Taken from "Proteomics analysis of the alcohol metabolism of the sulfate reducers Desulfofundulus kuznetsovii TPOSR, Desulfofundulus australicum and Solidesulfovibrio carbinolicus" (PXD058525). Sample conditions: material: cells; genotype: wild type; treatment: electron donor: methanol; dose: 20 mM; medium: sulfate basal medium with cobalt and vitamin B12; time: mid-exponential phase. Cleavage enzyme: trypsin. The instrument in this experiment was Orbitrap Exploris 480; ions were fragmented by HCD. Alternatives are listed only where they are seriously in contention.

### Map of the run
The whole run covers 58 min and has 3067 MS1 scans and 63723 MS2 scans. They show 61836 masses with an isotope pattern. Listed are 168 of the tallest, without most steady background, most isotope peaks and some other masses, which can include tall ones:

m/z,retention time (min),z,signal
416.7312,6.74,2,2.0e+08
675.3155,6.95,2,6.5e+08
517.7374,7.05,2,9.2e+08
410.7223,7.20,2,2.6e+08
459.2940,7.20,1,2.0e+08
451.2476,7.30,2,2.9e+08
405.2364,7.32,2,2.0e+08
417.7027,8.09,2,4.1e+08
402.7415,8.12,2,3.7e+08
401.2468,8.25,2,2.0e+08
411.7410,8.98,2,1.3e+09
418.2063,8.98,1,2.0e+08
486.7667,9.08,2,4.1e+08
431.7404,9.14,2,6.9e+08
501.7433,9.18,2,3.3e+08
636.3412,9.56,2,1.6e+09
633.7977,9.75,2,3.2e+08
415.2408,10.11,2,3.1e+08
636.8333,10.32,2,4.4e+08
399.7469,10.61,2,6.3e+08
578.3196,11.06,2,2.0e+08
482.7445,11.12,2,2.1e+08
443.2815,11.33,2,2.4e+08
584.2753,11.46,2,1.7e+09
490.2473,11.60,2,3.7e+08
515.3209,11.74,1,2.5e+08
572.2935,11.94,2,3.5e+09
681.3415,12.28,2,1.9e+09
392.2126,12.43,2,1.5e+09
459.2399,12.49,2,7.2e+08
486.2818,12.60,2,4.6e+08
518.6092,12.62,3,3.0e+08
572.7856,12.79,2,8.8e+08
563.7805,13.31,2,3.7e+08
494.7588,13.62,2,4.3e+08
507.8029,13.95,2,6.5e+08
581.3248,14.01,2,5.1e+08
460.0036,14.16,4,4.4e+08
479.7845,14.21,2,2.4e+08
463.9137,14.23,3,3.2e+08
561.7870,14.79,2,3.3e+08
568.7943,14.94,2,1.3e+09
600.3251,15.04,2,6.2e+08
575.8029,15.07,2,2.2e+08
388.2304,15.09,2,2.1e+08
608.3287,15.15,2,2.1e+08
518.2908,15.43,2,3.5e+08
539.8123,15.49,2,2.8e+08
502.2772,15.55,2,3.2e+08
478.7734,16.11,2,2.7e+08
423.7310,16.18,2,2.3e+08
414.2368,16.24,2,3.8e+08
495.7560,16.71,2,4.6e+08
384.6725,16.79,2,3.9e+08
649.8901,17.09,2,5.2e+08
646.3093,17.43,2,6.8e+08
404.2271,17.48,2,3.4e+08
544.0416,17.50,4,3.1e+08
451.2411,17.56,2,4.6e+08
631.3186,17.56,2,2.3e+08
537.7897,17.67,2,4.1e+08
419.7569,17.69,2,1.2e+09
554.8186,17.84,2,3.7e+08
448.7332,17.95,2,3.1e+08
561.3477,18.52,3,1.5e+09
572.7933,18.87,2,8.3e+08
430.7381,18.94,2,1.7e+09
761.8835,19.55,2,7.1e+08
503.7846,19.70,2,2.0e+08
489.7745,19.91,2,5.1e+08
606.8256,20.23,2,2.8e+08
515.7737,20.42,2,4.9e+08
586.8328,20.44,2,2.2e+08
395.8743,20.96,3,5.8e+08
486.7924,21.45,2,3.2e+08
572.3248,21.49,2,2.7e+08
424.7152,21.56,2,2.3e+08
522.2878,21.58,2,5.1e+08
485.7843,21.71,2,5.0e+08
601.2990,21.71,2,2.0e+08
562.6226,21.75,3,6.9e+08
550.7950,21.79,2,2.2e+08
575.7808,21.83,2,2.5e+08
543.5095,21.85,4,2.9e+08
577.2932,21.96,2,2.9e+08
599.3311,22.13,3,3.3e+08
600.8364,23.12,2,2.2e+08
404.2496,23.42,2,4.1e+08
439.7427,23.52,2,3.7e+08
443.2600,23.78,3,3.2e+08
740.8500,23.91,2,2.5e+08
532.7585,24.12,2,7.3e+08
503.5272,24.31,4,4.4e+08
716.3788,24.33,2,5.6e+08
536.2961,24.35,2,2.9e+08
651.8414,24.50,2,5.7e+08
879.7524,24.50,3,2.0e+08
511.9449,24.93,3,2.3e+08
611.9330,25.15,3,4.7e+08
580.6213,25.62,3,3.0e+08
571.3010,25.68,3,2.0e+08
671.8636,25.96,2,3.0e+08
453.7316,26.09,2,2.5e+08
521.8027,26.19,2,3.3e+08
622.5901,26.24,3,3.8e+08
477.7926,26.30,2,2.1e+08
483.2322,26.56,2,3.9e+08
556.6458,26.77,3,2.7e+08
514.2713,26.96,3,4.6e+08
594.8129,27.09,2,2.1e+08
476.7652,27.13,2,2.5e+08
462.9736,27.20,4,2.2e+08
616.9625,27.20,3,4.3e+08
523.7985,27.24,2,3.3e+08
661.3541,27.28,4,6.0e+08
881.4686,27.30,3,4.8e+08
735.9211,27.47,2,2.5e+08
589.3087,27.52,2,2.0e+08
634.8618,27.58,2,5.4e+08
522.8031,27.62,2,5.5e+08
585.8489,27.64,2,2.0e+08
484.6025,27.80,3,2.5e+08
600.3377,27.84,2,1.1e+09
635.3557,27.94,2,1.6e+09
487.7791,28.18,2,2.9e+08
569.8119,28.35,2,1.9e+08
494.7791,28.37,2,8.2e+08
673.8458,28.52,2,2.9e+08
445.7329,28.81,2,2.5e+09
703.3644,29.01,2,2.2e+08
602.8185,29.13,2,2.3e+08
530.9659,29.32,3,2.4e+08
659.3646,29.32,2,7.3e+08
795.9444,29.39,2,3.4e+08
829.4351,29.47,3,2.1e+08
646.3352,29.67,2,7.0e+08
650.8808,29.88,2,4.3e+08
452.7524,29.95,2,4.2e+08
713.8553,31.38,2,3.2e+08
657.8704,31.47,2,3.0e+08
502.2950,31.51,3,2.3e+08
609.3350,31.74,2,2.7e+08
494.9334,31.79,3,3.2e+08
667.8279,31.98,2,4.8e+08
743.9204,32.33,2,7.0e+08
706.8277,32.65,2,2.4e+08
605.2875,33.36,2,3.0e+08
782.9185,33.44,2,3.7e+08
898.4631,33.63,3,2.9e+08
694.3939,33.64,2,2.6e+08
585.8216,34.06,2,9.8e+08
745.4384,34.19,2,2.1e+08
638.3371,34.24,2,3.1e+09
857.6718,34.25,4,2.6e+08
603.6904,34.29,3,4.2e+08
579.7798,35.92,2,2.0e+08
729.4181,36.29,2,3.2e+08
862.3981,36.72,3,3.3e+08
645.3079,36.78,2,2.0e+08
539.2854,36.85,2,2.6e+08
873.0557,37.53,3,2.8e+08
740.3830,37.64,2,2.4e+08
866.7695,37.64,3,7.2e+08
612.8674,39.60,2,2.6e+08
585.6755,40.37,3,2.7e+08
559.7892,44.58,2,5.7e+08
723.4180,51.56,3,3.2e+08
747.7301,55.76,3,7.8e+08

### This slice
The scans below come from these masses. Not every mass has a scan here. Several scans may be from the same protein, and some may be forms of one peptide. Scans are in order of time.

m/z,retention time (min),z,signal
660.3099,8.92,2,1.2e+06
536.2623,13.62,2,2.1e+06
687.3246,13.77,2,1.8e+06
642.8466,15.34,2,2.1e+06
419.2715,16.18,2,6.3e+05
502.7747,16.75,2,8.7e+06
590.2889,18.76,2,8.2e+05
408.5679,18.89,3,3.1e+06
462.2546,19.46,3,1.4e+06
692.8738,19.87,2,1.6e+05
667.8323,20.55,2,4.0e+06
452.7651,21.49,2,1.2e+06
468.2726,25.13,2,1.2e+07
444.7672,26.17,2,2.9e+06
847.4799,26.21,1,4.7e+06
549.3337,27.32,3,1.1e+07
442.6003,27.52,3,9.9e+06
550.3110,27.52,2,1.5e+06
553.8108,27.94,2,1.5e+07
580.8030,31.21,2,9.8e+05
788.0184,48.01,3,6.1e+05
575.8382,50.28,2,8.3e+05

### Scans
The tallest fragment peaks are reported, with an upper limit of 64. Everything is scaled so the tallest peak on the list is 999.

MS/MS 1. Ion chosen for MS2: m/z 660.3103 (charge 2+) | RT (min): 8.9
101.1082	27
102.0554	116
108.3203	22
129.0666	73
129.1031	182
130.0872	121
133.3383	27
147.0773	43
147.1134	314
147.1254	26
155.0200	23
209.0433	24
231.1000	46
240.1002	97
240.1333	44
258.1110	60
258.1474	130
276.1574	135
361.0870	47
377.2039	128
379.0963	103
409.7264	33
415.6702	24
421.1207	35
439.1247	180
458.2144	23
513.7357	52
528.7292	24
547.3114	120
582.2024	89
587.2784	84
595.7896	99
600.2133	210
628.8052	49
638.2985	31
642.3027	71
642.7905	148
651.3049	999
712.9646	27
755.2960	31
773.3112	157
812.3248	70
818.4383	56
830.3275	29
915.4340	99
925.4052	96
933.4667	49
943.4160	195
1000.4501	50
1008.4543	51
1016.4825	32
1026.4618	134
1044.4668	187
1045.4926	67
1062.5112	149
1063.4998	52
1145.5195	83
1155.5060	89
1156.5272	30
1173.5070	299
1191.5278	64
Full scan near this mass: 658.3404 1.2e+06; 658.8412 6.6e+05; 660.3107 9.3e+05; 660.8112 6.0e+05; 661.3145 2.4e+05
Peak labels: y1+ = 147.1134, y2+ = 276.1574, y3+ = 377.2039, y5+ = 547.3114, y7+ = 818.4383, y7++ = 409.7264, y8+ = 933.4667, y9+ = 1062.5112, y10++ = 595.7896, b2+ = 258.1110, b6+ = 773.3112, b7+ = 830.3275, b7++ = 415.6702, b8+ = 943.4160, b9+ = 1044.4668, b10+ = 1173.5070, y1-H2O+ = 129.1031, y1-NH3+ = 130.0872, y2-H2O+ = 258.1474, y9-NH3+ = 1045.4926, y10-NH3++ = 587.2784, b2-H2O+ = 240.1002, b6-H2O+ = 755.2960, b7-H2O+ = 812.3248, b8-H2O+ = 925.4052, b9-H2O+ = 1026.4618, b9-H2O++ = 513.7357, b10-H2O+ = 1155.5060, a1+ = 102.0554, a10+ = 1145.5195, p-H2O++ = 651.3049, internal TE = 231.1000, K immonium = 101.1082
Best candidate: EQEDRDGLTEK
Posterior probability: 99%
From: Uncharacterized protein (C3Y92_00755, A0A4P6HH91, Solidesulfovibrio carbinolicus)

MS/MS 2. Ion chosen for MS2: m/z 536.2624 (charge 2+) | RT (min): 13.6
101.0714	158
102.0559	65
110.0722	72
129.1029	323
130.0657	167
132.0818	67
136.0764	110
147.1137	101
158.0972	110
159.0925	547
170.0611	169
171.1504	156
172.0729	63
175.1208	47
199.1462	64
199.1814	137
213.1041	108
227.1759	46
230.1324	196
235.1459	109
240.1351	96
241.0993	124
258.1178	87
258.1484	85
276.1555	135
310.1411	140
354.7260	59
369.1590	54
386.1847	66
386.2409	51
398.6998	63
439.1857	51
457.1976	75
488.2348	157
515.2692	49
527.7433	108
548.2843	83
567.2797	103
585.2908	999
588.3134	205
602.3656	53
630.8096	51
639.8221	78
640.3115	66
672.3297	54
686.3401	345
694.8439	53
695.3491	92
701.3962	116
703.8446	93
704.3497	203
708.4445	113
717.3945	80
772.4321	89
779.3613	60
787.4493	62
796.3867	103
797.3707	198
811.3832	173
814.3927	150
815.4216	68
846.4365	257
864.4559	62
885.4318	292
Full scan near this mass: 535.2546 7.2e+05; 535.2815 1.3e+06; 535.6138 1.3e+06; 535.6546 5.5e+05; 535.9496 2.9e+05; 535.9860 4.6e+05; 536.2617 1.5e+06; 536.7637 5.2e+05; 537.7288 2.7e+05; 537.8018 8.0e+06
Peak labels: y1+ = 147.1137, y2+ = 276.1555, y4+ = 488.2348, y5+ = 585.2908, y6+ = 686.3401, y7+ = 814.3927, y8+ = 885.4318, b3+ = 386.1847, y1-H2O+ = 129.1029, y2-H2O+ = 258.1484, y5-H2O+ = 567.2797, y7-H2O+ = 796.3867, y7-NH3+ = 797.3707, y7-H2O++ = 398.6998, b3-NH3+ = 369.1590, a2+ = 230.1324, p-NH3++ = 527.7433, internal PPD = 310.1411, internal PPDE = 439.1857, Q immonium = 101.0714, E immonium = 102.0559, W immonium = 159.0925
Best candidate: WAQTPPDEK
Posterior probability: 99%
From: Peptide deformylase (def, A0A4P6HFN4, Solidesulfovibrio carbinolicus)

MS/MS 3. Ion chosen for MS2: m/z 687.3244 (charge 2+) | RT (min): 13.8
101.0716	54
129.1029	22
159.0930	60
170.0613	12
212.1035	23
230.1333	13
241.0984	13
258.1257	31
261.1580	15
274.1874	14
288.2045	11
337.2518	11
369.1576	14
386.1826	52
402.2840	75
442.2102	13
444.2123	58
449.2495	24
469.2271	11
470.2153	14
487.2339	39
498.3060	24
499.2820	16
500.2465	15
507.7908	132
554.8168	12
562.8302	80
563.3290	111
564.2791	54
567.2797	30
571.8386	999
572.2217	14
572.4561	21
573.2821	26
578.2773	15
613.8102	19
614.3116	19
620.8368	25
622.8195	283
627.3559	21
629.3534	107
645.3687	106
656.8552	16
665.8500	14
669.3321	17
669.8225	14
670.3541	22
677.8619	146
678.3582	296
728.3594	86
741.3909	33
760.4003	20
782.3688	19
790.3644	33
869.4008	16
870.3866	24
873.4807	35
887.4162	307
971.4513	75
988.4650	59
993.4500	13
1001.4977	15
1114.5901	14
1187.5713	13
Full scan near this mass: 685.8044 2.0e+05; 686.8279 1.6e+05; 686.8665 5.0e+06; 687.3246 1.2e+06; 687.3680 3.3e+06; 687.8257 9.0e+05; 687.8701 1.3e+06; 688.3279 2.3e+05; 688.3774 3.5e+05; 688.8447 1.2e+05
Against scan 2, the neutral mass is about 302.12 Da heavier. The peaks in common include scan 2's b3+. Moved by the same mass: scan 2's y2+ to 578.2773 (y5+ here), y4+ to 790.3644 (y7+ here), y5+ to 887.4162 (y8+ here), y6+ to 988.4650 (y9+ here), y8+ to 1187.5713 (y11+ here).
Peak labels: y5+ = 578.2773, y7+ = 790.3644, y8+ = 887.4162, y8++ = 444.2123, y9+ = 988.4650, y11+ = 1187.5713, b2+ = 258.1257, b3+ = 386.1826, b4+ = 487.2339, y8-H2O+ = 869.4008, y8-NH3+ = 870.3866, b3-NH3+ = 369.1576, b4-H2O+ = 469.2271, a2+ = 230.1333, Q immonium = 101.0716, W immonium = 159.0930
Best candidate: WAQTPPDEKTNS
Posterior probability: 99%
From: Peptide deformylase (def, A0A4P6HFN4, Solidesulfovibrio carbinolicus)
Likely also present: DDIRIDQDRVK, charge 2, m/z 686.87; its peaks: y3+ = 402.2840, b4+ = 500.2465, y5+ = 645.3687, b6+ = 728.3594, y6+ = 760.4003, y7+ = 873.4807, b8+ = 971.4513

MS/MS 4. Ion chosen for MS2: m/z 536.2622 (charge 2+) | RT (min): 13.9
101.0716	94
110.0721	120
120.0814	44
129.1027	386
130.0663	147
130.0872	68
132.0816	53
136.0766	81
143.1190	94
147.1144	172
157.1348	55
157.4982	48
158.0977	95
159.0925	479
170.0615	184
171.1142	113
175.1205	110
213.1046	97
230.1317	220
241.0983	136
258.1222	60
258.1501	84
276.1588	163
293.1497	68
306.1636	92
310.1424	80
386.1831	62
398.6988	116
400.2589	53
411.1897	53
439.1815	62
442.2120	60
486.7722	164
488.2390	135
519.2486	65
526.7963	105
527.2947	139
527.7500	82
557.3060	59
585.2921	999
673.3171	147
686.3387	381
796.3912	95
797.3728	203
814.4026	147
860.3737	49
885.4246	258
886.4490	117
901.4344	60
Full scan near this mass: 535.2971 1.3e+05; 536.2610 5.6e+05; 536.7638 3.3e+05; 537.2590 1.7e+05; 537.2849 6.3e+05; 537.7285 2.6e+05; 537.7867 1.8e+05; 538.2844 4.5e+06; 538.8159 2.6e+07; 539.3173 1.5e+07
The same precursor as scan 2 and at about the same time. Recurring here: that scan's b3+, y1+, y2+, y4+, y5+, y6+, y7+ and y8+.
Peak labels: y1+ = 147.1144, y2+ = 276.1588, y4+ = 488.2390, y5+ = 585.2921, y5++ = 293.1497, y6+ = 686.3387, y7+ = 814.4026, y8+ = 885.4246, b2+ = 258.1222, b3+ = 386.1831, y1-H2O+ = 129.1027, y1-NH3+ = 130.0872, y2-H2O+ = 258.1501, y7-H2O+ = 796.3912, y7-NH3+ = 797.3728, y7-H2O++ = 398.6988, a2+ = 230.1317, p-NH3++ = 527.7500, internal PPD = 310.1424, internal TPPD = 411.1897, Q immonium = 101.0716, W immonium = 159.0925
Best candidate: WAQTPPDEK
Posterior probability: 99%
From: Peptide deformylase (def, A0A4P6HFN4, Solidesulfovibrio carbinolicus)

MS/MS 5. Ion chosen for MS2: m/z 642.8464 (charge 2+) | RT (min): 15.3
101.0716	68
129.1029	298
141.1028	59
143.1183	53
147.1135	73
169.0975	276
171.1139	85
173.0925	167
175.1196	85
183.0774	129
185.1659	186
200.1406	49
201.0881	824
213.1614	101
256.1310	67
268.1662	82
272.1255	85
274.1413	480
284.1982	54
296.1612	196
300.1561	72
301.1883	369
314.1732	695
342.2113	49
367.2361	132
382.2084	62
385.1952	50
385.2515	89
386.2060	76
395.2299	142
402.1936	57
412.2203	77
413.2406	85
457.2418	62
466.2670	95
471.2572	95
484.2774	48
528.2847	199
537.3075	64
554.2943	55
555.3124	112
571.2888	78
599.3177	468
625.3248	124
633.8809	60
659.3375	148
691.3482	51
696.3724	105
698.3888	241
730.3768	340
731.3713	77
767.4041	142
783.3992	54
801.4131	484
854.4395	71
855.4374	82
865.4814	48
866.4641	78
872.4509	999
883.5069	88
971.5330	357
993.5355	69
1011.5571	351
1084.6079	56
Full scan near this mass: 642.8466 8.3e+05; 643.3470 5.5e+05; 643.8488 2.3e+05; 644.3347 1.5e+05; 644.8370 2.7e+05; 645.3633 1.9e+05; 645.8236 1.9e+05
Peak labels: y3+ = 274.1413, y6+ = 659.3375, y7+ = 730.3768, y8+ = 801.4131, y9+ = 872.4509, y10+ = 971.5330, y11+ = 1084.6079, b2+ = 201.0881, b3+ = 314.1732, b4+ = 413.2406, b5+ = 484.2774, b6+ = 555.3124, b10+ = 1011.5571, y3-H2O+ = 256.1310, y8-H2O+ = 783.3992, y9-H2O+ = 854.4395, b2-H2O+ = 183.0774, b3-H2O+ = 296.1612, b4-H2O+ = 395.2299, b5-H2O+ = 466.2670, b6-H2O+ = 537.3075, b9-H2O+ = 865.4814, b9-NH3+ = 866.4641, b10-H2O+ = 993.5355, a2+ = 173.0925, internal PA-CO = 141.1028, internal VA-CO = 143.1183, internal PA = 169.0975, internal VA = 171.1139, internal LV-CO = 185.1659, internal AK = 200.1406, internal LV = 213.1614, internal ALV = 284.1982, internal KEQ = 386.2060, internal AKEQ = 457.2418, Q immonium = 101.0716
Best candidate: EALVAAAKEQPAS
Posterior probability: 99%
From: Orotate phosphoribosyltransferase (pyrE, A0A4P6HPZ9, Solidesulfovibrio carbinolicus)

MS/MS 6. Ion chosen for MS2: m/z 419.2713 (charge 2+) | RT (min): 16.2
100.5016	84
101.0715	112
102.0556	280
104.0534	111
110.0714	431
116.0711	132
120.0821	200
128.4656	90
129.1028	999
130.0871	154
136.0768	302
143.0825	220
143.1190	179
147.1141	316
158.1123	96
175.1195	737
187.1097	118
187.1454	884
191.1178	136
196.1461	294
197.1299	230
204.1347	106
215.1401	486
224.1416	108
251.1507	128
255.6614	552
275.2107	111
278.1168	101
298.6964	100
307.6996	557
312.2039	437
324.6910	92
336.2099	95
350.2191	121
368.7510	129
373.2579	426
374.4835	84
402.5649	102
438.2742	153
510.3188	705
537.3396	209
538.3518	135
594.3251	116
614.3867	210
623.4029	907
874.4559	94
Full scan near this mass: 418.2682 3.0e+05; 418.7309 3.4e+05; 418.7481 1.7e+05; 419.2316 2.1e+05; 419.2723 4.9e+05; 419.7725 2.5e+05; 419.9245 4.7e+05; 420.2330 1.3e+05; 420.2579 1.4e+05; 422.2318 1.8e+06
Peak labels: y1+ = 175.1195, y3+ = 373.2579, y4+ = 510.3188, y4++ = 255.6614, y5+ = 623.4029, y5++ = 312.2039, y6++ = 368.7510, b2+ = 215.1401, b2-H2O+ = 197.1299, b4-H2O++ = 224.1416, a2+ = 187.1454, internal LH = 251.1507, internal LHV = 350.2191, H immonium = 110.0714
Best candidate: TLLHVVR
Posterior probability: 85%
From: Two-component system response regulator (C3Y92_11175, A0A4P6HNW4, Solidesulfovibrio carbinolicus)

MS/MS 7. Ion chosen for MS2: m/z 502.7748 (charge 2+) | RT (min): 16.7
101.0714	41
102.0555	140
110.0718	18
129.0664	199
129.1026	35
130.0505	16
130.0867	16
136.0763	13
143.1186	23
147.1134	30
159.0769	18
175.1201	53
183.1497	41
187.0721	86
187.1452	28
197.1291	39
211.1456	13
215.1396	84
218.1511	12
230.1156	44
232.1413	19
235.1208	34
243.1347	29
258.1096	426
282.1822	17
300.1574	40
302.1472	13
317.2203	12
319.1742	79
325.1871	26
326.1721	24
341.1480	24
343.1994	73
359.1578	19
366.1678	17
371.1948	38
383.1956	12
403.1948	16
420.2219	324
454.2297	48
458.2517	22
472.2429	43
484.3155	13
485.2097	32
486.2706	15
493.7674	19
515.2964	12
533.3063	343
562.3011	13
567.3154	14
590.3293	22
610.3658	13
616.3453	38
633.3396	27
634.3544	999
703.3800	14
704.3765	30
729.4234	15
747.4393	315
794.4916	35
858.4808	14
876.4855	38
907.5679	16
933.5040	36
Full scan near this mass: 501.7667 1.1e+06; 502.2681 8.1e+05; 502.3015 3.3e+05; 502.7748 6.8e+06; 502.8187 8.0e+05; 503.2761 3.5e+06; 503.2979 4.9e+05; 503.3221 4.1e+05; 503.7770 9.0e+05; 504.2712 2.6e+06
Peak labels: y1+ = 175.1201, y2+ = 232.1413, y3+ = 319.1742, y4+ = 420.2219, y5+ = 533.3063, y6+ = 634.3544, y7+ = 747.4393, y8+ = 876.4855, y9+ = 933.5040, b2+ = 129.0664, b3+ = 258.1096, b4+ = 371.1948, b5+ = 472.2429, y3-NH3+ = 302.1472, y4-NH3+ = 403.1948, y5-H2O+ = 515.2964, y6-H2O+ = 616.3453, y7-H2O+ = 729.4234, y9-H2O++ = 458.2517, b5-H2O+ = 454.2297, b6-H2O+ = 567.3154, a2+ = 101.0714, a3+ = 230.1156, a4+ = 343.1994, p-H2O++ = 493.7674, internal GE-CO = 159.0769, internal GE = 187.0721, internal IT-CO = 187.1452, internal IT-H2O = 197.1291, internal IT = 215.1396, internal EI = 243.1347, internal GEI = 300.1574, E immonium = 102.0555
Best candidate: AGEITLTSGR
Posterior probability: 99%
From: Orotate phosphoribosyltransferase (pyrE, A0A4P6HPZ9, Solidesulfovibrio carbinolicus)

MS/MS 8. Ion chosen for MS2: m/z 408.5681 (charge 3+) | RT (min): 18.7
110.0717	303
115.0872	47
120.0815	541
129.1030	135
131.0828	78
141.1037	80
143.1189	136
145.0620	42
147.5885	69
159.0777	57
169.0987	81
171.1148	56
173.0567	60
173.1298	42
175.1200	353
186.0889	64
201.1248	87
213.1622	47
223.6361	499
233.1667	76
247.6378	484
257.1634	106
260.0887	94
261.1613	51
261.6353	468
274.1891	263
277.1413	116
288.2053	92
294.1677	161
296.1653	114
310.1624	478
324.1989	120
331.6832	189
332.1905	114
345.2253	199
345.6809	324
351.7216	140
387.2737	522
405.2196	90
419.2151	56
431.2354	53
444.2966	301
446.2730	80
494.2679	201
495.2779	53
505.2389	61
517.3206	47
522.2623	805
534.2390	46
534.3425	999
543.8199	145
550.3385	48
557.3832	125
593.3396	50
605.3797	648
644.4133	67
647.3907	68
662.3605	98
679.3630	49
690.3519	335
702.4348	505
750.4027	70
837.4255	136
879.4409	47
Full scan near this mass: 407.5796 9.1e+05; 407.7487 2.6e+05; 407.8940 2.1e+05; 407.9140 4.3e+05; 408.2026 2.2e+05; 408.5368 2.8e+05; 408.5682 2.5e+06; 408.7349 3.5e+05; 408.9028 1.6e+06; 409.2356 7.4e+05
Peak labels: y1+ = 175.1200, y2+ = 274.1891, y3+ = 387.2737, y4+ = 534.3425, y5+ = 605.3797, y6+ = 702.4348, y6++ = 351.7216, y9++ = 543.8199, b2+ = 294.1677, b2++ = 147.5885, b4+ = 522.2623, b4++ = 261.6353, b5++ = 310.1624, b6+ = 690.3519, b6++ = 345.6809, b7+ = 837.4255, b7++ = 419.2151, y2-NH3+ = 257.1634, y4-NH3+ = 517.3206, b2-NH3+ = 277.1413, b4-NH3+ = 505.2389, a4+ = 494.2679, a6+ = 662.3605, internal PA-CO = 141.1037, internal PA = 169.0987, internal IV = 213.1622, internal FI-CO = 233.1667, internal FI = 261.1613, H immonium = 110.0717, F immonium = 120.0815
Best candidate: HRPMPAFIVR
Posterior probability: 99%
From: Orotate phosphoribosyltransferase (pyrE, A0A4P6HPZ9, Solidesulfovibrio carbinolicus)

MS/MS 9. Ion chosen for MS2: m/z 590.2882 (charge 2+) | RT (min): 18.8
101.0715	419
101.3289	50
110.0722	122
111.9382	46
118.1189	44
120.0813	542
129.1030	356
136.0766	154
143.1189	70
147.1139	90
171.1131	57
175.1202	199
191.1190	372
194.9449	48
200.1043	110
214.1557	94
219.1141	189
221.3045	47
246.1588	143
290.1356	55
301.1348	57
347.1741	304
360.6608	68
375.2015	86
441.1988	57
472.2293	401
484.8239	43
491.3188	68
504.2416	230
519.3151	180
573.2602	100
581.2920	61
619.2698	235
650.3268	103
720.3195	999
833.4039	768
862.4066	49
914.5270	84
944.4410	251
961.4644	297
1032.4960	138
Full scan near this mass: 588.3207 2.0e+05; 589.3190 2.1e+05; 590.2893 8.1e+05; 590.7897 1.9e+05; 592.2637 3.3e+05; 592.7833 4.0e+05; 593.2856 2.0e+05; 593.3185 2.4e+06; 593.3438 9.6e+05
Peak labels: y1+ = 147.1139, y4+ = 504.2416, y5+ = 619.2698, y6+ = 720.3195, y6++ = 360.6608, y1-H2O+ = 129.1030, y5-H2O++ = 301.1348, p-H2O++ = 581.2920, Q immonium = 101.0715
Best candidate: KM(+15.99)LATDQNDK
Posterior probability: 40%
From: Spo0E like sporulation regulatory protein (SAMN02745218_02501, A0A1M5CD70, Desulfofundulus australicus), if the peptide is right

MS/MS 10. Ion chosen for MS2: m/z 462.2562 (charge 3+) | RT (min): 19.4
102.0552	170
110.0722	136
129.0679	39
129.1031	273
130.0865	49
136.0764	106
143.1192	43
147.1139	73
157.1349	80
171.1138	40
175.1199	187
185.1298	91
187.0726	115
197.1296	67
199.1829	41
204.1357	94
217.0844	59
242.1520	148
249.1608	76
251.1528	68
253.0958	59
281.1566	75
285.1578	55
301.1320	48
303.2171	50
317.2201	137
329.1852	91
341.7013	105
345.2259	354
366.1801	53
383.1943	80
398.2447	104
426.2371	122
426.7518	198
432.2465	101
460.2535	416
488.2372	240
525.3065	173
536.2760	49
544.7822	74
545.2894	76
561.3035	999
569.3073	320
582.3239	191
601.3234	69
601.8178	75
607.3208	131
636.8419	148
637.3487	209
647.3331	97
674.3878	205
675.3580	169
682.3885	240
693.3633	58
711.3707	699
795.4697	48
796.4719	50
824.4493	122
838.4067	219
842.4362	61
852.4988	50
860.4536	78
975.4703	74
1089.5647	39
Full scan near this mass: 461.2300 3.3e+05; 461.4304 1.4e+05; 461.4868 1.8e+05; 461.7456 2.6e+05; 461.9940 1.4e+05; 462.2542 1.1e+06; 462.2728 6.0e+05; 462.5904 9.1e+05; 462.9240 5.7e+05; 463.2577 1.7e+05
Peak labels: y1+ = 175.1199, y3+ = 345.2259, y4+ = 460.2535, y5+ = 561.3035, y5++ = 281.1566, y6+ = 674.3878, y8+ = 860.4536, b3+ = 329.1852, b4+ = 426.2371, b5+ = 525.3065, b6+ = 582.3239, b7+ = 711.3707, b8+ = 824.4493, y8-H2O+ = 842.4362, b7-H2O+ = 693.3633, a4+ = 398.2447, internal AV-CO = 143.1192, internal AV = 171.1138, internal GE = 187.0726, internal PV = 197.1296, internal TD = 217.0844, internal EPVG = 383.1943, E immonium = 102.0552
Best candidate: KAEPVGEITDAVR
Posterior probability: 99%
From: Peptide deformylase (def, A0A4P6HFN4, Solidesulfovibrio carbinolicus)
Likely also present: AGLLHDIGK, charge 2, m/z 462.27; its peaks: b2+ = 129.0679, y1+ = 147.1139, y2+ = 204.1357, b3+ = 242.1520, y3+ = 317.2201, y4+ = 432.2465, y5+ = 569.3073, b6+ = 607.3208, y6+ = 682.3885, y8+ = 852.4988

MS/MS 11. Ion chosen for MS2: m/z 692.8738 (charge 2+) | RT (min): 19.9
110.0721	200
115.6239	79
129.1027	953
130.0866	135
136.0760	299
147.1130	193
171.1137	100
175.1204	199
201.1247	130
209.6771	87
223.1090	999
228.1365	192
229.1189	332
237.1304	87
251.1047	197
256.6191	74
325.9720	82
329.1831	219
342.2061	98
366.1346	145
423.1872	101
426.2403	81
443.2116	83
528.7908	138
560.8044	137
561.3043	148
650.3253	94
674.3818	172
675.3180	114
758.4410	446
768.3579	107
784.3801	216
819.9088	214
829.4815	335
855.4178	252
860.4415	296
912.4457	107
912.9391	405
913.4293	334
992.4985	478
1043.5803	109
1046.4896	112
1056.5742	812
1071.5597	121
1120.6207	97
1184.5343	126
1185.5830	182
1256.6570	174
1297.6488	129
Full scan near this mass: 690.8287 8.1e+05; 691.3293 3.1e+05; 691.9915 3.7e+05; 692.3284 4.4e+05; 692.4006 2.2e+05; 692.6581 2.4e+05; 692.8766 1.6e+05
Same neutral mass as scan 10, in a different charge state and at about the same time. Shared peaks include scan 10's b3+, b4+, y1+, y5+, y6+ and y8+.
Peak labels: y1+ = 175.1204, y5+ = 561.3043, y6+ = 674.3818, y8+ = 860.4415, y10+ = 1056.5742, y10++ = 528.7908, y12+ = 1256.6570, b3+ = 329.1831, b4+ = 426.2403
Best candidate: KAEPVGEITDAVR
Posterior probability: 90%
From: Peptide deformylase (def, A0A4P6HFN4, Solidesulfovibrio carbinolicus)

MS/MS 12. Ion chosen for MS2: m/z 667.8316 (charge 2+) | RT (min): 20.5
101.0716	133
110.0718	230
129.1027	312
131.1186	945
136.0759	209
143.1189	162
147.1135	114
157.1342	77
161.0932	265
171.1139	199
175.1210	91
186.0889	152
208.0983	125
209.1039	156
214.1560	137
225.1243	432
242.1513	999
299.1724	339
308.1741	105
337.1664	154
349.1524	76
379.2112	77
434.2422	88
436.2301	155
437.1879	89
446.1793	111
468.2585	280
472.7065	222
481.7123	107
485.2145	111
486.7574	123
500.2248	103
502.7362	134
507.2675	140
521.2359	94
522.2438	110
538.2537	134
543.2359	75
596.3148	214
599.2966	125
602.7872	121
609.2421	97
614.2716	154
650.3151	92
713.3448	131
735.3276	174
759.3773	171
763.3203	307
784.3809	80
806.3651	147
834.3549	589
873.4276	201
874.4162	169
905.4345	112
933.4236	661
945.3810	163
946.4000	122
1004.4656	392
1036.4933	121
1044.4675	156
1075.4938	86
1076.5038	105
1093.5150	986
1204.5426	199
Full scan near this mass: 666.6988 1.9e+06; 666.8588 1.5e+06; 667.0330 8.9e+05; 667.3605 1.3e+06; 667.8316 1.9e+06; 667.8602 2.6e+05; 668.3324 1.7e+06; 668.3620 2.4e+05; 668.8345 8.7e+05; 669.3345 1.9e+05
Peak labels: y1+ = 175.1210, y3+ = 436.2301, y9+ = 1093.5150, b3+ = 242.1513, b4+ = 379.2112, b6+ = 507.2675, a3+ = 214.1560, internal AVH = 308.1741, H immonium = 110.0718
Best candidate: AAVHAGNFMFNR
Posterior probability: 30%
From: DUF1957 domain-containing protein (GFC01_06990, A0A6N7IPQ1, Desulfofundulus thermobenzoicus), if the peptide is right

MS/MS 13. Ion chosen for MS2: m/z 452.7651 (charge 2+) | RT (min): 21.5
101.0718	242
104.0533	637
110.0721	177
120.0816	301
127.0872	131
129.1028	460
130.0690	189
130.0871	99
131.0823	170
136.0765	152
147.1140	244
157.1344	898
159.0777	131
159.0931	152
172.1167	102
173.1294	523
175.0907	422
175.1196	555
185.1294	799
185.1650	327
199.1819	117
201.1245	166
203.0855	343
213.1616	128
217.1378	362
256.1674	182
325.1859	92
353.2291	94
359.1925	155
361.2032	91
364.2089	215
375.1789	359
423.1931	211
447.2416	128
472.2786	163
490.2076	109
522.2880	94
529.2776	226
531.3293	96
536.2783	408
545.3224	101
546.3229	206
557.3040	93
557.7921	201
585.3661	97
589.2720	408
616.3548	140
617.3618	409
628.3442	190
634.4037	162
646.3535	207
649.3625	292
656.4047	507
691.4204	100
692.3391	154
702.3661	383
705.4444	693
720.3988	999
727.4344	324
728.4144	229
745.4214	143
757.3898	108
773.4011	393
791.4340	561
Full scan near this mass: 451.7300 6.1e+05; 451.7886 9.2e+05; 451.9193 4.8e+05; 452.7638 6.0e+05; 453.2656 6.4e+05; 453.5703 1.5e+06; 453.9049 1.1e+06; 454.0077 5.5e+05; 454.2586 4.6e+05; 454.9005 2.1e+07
Peak labels: y1+ = 147.1140, y3+ = 423.1931, y4+ = 536.2783, y5+ = 649.3625, y5++ = 325.1859, y6+ = 720.3988, y7+ = 791.4340, b2+ = 185.1294, b3+ = 256.1674, y1-H2O+ = 129.1028, y1-NH3+ = 130.0871, y3-CH4SO+ = 359.1925, y4-CH4SO+ = 472.2786, y5-CH4SO+ = 585.3661, y6-CH4SO+ = 656.4047, y7-CH4SO+ = 727.4344, a2+ = 157.1344, M immonium = 104.0533
Best candidate: LAALLM(+15.99)EK
Posterior probability: 99%
From: Orotate phosphoribosyltransferase (pyrE, A0A4P6HPZ9, Solidesulfovibrio carbinolicus)

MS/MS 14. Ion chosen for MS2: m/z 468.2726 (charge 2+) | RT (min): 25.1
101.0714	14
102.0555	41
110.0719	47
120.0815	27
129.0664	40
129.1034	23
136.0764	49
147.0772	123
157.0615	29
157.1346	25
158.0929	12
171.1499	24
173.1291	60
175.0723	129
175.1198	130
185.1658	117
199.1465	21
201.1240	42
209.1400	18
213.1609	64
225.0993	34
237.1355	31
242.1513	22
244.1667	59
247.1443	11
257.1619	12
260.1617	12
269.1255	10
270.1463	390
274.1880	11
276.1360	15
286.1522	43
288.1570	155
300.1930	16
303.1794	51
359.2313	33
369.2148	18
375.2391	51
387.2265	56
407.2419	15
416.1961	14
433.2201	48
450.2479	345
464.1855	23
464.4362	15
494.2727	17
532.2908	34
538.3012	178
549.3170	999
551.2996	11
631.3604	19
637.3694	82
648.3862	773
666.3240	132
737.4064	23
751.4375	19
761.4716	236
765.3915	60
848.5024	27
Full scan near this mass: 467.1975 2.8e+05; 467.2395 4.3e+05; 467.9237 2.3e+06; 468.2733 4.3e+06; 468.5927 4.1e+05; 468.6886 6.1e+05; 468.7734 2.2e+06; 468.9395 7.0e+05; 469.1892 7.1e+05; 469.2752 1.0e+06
Peak labels: y1+ = 175.1198, y2+ = 303.1794, y3+ = 450.2479, y4+ = 549.3170, y5+ = 648.3862, y6+ = 761.4716, y7+ = 848.5024, b2+ = 175.0723, b3+ = 288.1570, b4+ = 387.2265, y1-NH3+ = 158.0929, y2-NH3+ = 286.1522, y3-NH3+ = 433.2201, y4-NH3+ = 532.2908, y5-NH3+ = 631.3604, b2-H2O+ = 157.0615, b3-H2O+ = 270.1463, b4-H2O+ = 369.2148, a2+ = 147.0772, a3+ = 260.1617, a4+ = 359.2313, internal VV-CO = 171.1499, internal SL-CO = 173.1291, internal LV-CO = 185.1658, internal VV = 199.1465, internal SL = 201.1240, internal LV = 213.1609, internal VF = 247.1443, internal FQ = 276.1360, internal SLV = 300.1930, Q immonium = 101.0714, F immonium = 120.0815
Best candidate: SSLVVFQR
Posterior probability: 99%
From: Uncharacterized protein (C3Y92_00755, A0A4P6HH91, Solidesulfovibrio carbinolicus)
Likely also present: HVGLSGDVVYTVR, charge 3, m/z 467.92; its peaks: b2+ = 237.1355, y2+ = 274.1880, y3+ = 375.2391, b4+ = 407.2419, b5+ = 494.2727, y4+ = 538.3012, b6+ = 551.2996, y5+ = 637.3694, b7+ = 666.3240, b8+ = 765.3915

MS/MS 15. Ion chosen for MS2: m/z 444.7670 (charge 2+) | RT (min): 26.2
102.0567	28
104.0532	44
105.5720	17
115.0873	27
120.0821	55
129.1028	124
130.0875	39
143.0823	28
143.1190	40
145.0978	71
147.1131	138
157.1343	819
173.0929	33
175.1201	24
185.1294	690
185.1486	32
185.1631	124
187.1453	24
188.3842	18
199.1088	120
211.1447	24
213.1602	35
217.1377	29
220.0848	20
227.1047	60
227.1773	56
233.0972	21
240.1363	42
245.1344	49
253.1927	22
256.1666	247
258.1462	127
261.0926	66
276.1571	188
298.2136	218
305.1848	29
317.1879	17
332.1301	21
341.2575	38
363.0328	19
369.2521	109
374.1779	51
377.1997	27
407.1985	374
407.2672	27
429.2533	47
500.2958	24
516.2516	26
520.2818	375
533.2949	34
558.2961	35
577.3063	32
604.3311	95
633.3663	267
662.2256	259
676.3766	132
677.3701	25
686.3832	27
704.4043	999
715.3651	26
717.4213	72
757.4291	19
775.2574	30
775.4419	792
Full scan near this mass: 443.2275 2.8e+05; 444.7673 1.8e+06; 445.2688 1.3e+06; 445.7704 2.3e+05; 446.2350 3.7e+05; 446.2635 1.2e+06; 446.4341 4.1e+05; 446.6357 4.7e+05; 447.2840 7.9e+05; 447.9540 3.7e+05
Against scan 13, the neutral mass is about 16.00 Da lighter. Shared peaks include that scan's b2+, b3+ and y1+. Moved by the same mass, divided by the ion's charge: that scan's y3+ to 407.1985, y4+ to 520.2818, y5+ to 633.3663, y5++ to 317.1879, y6+ to 704.4043.
Peak labels: y1+ = 147.1131, y2+ = 276.1571, y3+ = 407.1985, y4+ = 520.2818, y5+ = 633.3663, y5++ = 317.1879, y6+ = 704.4043, y7+ = 775.4419, b2+ = 185.1294, b3+ = 256.1666, b4+ = 369.2521, y1-H2O+ = 129.1028, y1-NH3+ = 130.0875, y2-H2O+ = 258.1462, y7-H2O+ = 757.4291, a2+ = 157.1343, a4+ = 341.2575, internal AA-CO = 115.0873, internal AA = 143.0823, internal LM-CO = 217.1377, internal LL = 227.1773, internal ME-CO = 233.0972, internal LM = 245.1344, internal ME = 261.0926, internal ALL = 298.2136, internal LME = 374.1779, internal ALLM = 429.2533, E immonium = 102.0567, M immonium = 104.0532
Best candidate: LAALLMEK
Posterior probability: 99%
From: Orotate phosphoribosyltransferase (pyrE, A0A4P6HPZ9, Solidesulfovibrio carbinolicus)

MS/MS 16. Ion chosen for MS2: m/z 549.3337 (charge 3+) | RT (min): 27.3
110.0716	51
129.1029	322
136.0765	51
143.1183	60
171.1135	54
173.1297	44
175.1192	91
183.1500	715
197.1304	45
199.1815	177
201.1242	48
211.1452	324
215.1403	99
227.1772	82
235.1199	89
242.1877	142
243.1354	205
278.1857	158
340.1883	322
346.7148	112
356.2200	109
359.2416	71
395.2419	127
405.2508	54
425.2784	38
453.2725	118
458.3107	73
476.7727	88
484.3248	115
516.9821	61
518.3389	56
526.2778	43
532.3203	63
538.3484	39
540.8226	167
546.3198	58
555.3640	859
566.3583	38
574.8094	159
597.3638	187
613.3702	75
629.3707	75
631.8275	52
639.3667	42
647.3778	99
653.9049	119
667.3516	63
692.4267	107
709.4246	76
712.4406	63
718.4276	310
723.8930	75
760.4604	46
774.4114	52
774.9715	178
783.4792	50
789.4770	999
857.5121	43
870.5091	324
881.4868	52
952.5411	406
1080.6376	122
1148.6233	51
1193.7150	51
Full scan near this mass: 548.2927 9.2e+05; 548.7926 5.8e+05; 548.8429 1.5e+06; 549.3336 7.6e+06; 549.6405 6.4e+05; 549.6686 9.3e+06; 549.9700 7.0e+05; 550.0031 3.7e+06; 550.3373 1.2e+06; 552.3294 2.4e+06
Peak labels: y1+ = 175.1192, y3+ = 359.2416, y4+ = 458.3107, y5+ = 555.3640, y5++ = 278.1857, y6+ = 692.4267, y6++ = 346.7148, y7+ = 789.4770, y7++ = 395.2419, y8+ = 952.5411, y8++ = 476.7727, y9+ = 1080.6376, y9++ = 540.8226, y10+ = 1193.7150, y10++ = 597.3638, y11++ = 653.9049, y12++ = 718.4276, y13++ = 774.9715, y13+++ = 516.9821, b2+ = 211.1452, b3+ = 340.1883, b4+ = 453.2725, b5+ = 566.3583, b7+ = 857.5121, b9++ = 546.3198, y12-H2O++ = 709.4246, a2+ = 183.1500, a4+ = 425.2784, internal PV = 197.1304, internal LE-CO = 215.1403, internal PH = 235.1199, internal LK = 242.1877, internal LE = 243.1354, internal LEI = 356.2200, internal LKY = 405.2508, internal ILKY = 518.3389, internal KYPH = 526.2778, H immonium = 110.0716, Y immonium = 136.0765
Best candidate: PLEILKYPHPVLAR
Posterior probability: 99%
From: Peptide deformylase (def, A0A4P6HFN4, Solidesulfovibrio carbinolicus)
Likely also present: LLSAVEPVIR, charge 2, m/z 548.84; its peaks: b2+ = 227.1772, y4+ = 484.3248, y5+ = 613.3702, y6+ = 712.4406, y7+ = 783.4792, y8+ = 870.5091

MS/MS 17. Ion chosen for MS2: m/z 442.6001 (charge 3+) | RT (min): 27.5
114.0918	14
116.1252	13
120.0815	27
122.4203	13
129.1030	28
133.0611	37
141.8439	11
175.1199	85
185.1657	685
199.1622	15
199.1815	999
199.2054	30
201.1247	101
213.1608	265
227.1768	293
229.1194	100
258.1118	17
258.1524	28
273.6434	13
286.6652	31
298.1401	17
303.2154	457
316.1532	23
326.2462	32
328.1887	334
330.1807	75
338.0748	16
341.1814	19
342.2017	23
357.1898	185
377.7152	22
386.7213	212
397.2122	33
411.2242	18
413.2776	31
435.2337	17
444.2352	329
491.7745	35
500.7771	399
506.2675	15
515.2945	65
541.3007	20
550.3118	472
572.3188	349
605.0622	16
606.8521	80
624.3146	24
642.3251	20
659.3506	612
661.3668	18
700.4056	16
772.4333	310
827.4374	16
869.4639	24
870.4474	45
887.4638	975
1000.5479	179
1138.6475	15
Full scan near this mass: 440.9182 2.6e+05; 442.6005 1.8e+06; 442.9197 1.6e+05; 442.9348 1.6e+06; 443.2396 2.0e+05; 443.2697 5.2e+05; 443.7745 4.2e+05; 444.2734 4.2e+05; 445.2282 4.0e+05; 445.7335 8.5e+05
Peak labels: y1+ = 175.1199, y2+ = 303.2154, y4+ = 515.2945, y4++ = 258.1524, y5+ = 572.3188, y5++ = 286.6652, y6+ = 659.3506, y6++ = 330.1807, y7+ = 772.4333, y7++ = 386.7213, y8+ = 887.4638, y8++ = 444.2352, y9+ = 1000.5479, y9++ = 500.7771, y10++ = 550.3118, y11++ = 606.8521, b2+ = 227.1768, b3+ = 326.2462, y6-NH3+ = 642.3251, y7-H2O++ = 377.7152, y8-H2O++ = 435.2337, y9-H2O++ = 491.7745, a2+ = 199.1815, internal IV-CO = 185.1657, internal LS = 201.1247, internal IV = 213.1608, internal ID = 229.1194, internal DLS-H2O = 298.1401, internal DLS = 316.1532, internal VID = 328.1887, internal PDK = 341.1814, internal IDL = 342.2017
Best candidate: LIVIDLSGPDKR
Posterior probability: 99%
From: Peptide deformylase (def, A0A4P6HFN4, Solidesulfovibrio carbinolicus)

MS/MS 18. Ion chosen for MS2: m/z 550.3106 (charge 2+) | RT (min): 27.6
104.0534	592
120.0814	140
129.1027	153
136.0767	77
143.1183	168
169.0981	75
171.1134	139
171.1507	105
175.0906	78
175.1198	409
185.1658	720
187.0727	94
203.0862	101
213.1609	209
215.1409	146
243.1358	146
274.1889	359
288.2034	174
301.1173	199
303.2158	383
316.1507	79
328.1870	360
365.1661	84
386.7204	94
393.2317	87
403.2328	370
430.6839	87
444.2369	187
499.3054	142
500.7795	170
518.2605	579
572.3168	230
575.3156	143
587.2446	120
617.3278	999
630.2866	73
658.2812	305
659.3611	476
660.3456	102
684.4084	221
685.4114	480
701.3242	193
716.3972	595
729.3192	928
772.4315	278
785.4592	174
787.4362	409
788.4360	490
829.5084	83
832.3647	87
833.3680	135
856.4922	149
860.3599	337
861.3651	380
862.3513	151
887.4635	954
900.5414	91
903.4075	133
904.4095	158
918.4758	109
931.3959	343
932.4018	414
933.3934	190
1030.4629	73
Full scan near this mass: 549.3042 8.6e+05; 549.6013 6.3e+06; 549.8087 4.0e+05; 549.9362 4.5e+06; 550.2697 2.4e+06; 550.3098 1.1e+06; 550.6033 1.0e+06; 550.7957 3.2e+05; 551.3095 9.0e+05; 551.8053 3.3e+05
Relative to scan 17, the neutral mass is about 226.17 Da lighter. The two peak together, so the shorter may have broken off the longer in the ion source. The peaks in common include that scan's y1+, y2+, y5+, y7+, y7++, y8+, y8++ and y9++.
Peak labels: y1+ = 175.1198, y2+ = 303.2158, y5+ = 572.3168, y7+ = 772.4315, y7++ = 386.7204, y8+ = 887.4635, y8++ = 444.2369, y9++ = 500.7795, b2+ = 213.1609, b3+ = 328.1870, a2+ = 185.1658, internal DLS = 316.1507
Best candidate: VIDLSGPDKR
Posterior probability: 99%
From: Peptide deformylase (def, A0A4P6HFN4, Solidesulfovibrio carbinolicus)

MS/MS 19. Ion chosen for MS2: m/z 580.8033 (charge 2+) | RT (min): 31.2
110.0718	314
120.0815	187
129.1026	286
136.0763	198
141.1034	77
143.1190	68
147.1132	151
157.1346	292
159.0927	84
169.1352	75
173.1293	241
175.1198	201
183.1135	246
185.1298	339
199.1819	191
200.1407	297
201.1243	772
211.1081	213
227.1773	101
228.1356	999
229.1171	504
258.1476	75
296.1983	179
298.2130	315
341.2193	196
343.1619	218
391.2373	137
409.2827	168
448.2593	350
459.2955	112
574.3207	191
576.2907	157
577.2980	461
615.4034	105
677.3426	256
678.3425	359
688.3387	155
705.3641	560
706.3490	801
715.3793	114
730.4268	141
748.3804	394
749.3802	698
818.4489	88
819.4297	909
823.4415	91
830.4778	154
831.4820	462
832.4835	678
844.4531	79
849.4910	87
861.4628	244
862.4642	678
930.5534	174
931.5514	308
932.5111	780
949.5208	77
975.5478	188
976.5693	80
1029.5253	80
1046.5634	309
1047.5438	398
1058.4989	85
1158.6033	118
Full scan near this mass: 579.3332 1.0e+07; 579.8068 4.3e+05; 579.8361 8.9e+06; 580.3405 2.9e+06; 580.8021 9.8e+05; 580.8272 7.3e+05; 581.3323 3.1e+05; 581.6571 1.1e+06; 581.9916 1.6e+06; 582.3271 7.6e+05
Peak labels: y1+ = 147.1132, y4+ = 459.2955, y5+ = 574.3207, y6+ = 705.3641, y7+ = 818.4489, b2+ = 229.1171, b3+ = 343.1619, y1-H2O+ = 129.1026, y2-NH3+ = 258.1476, y6-NH3+ = 688.3387, b2-H2O+ = 211.1081, a2+ = 201.1243
Best candidate: LDNIMDALQK
Posterior probability: 99%
From: Uncharacterized protein (C3Y92_00755, A0A4P6HH91, Solidesulfovibrio carbinolicus)
Likely also present: ALILATGASWR, charge 2, m/z 579.84; its peaks: y1+ = 175.1198, b2+ = 185.1298, b3+ = 298.2130, y5+ = 576.2907, y6+ = 677.3426, y7+ = 748.3804, y8+ = 861.4628

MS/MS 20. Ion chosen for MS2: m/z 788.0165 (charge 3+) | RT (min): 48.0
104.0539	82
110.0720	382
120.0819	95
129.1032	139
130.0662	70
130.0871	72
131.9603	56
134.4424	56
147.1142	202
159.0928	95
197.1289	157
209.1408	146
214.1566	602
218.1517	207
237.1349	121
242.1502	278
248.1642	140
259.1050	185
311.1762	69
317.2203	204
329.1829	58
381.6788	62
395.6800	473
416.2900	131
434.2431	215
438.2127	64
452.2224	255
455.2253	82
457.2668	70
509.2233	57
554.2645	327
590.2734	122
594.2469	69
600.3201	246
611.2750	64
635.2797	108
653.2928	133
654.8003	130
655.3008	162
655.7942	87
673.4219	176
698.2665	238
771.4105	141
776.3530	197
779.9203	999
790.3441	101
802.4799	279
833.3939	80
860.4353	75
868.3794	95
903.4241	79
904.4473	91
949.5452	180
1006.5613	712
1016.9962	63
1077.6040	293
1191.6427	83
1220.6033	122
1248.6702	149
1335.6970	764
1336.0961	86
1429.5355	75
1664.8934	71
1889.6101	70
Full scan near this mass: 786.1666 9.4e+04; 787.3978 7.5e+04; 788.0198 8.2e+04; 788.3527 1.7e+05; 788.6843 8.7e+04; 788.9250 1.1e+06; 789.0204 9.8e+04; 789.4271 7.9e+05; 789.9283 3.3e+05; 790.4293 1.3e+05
Peak labels: no assignments
Best candidate: unassigned
Part of the spectrum fits: QISGNAGFEGSIVVAK, charge 2, m/z 788.92; its peaks: y1+ = 147.1142, y2+ = 218.1517, b2+ = 242.1502, y3+ = 317.2203, b3+ = 329.1829, y4+ = 416.2900, y7+ = 673.4219, y10+ = 1006.5613, y12+ = 1191.6427, y14+ = 1335.6970

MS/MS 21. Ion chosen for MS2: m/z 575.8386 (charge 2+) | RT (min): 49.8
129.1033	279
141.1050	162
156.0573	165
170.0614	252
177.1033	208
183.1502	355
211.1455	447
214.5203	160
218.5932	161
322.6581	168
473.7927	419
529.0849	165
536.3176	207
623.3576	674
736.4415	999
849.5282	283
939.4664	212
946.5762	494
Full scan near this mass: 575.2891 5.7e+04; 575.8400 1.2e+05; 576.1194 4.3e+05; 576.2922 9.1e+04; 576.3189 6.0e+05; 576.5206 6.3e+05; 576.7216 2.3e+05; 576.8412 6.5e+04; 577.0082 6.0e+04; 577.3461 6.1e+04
Peak labels: y4+ = 536.3176, y5+ = 623.3576, y6+ = 736.4415, y7+ = 849.5282, y8+ = 946.5762, y8++ = 473.7927, a2+ = 177.1033, internal PL-CO = 183.1502, internal PL = 211.1455
Best candidate: GFPLLSIFTR
Posterior probability: 99%
From: Orotate phosphoribosyltransferase (pyrE, A0A4P6HPZ9, Solidesulfovibrio carbinolicus)

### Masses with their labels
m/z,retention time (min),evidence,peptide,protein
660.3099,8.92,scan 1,EQEDRDGLTEK,Uncharacterized protein (A0A4P6HH91)
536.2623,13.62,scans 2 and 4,WAQTPPDEK,def
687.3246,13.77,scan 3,WAQTPPDEKTNS,def
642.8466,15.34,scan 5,EALVAAAKEQPAS,pyrE
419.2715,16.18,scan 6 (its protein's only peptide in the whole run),TLLHVVR,Two-component system response regulator (A0A4P6HNW4) (rests on one peptide)
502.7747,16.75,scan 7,AGEITLTSGR,pyrE
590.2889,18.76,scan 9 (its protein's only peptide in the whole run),KM(+15.99)LATDQNDK (only a guess),"Spo0E like sporulation regulatory protein (A0A1M5CD70), if the peptide is right (rests on one peptide)"
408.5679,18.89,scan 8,HRPMPAFIVR,pyrE
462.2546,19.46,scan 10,KAEPVGEITDAVR,def
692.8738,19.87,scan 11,KAEPVGEITDAVR,def
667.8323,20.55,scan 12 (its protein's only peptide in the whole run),AAVHAGNFMFNR (only a guess),"DUF1957 domain-containing protein (A0A6N7IPQ1), if the peptide is right (rests on one peptide)"
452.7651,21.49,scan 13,LAALLM(+15.99)EK,pyrE
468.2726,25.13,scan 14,SSLVVFQR,Uncharacterized protein (A0A4P6HH91)
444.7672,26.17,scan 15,LAALLMEK,pyrE
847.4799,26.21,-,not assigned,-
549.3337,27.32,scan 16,PLEILKYPHPVLAR,def
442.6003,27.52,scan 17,LIVIDLSGPDKR,def
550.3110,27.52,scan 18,VIDLSGPDKR,def
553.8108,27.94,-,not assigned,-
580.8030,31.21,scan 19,LDNIMDALQK,Uncharacterized protein (A0A4P6HH91)
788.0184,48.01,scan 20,not assigned,-
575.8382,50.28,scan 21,GFPLLSIFTR,pyrE

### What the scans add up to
- Scans 1, 14 and 19: 3 peptides of Uncharacterized protein (C3Y92_00755, A0A4P6HH91, Solidesulfovibrio carbinolicus). These scans cover residues 50-60, 113-122 and 162-169 of its 169 residues.
- Scans 2, 3, 4, 10, 11, 16, 17 and 18: 6 peptides of Peptide deformylase (def, A0A4P6HFN4, Solidesulfovibrio carbinolicus). These scans cover residues 2-28, 57-68 and 163-174 of its 174 residues.
- Scans 5, 7, 8, 13, 15 and 21: 5 peptides of Orotate phosphoribosyltransferase (pyrE, A0A4P6HPZ9, Solidesulfovibrio carbinolicus). These scans cover residues 16-23, 27-36, 94-103 and 175-197 of its 197 residues.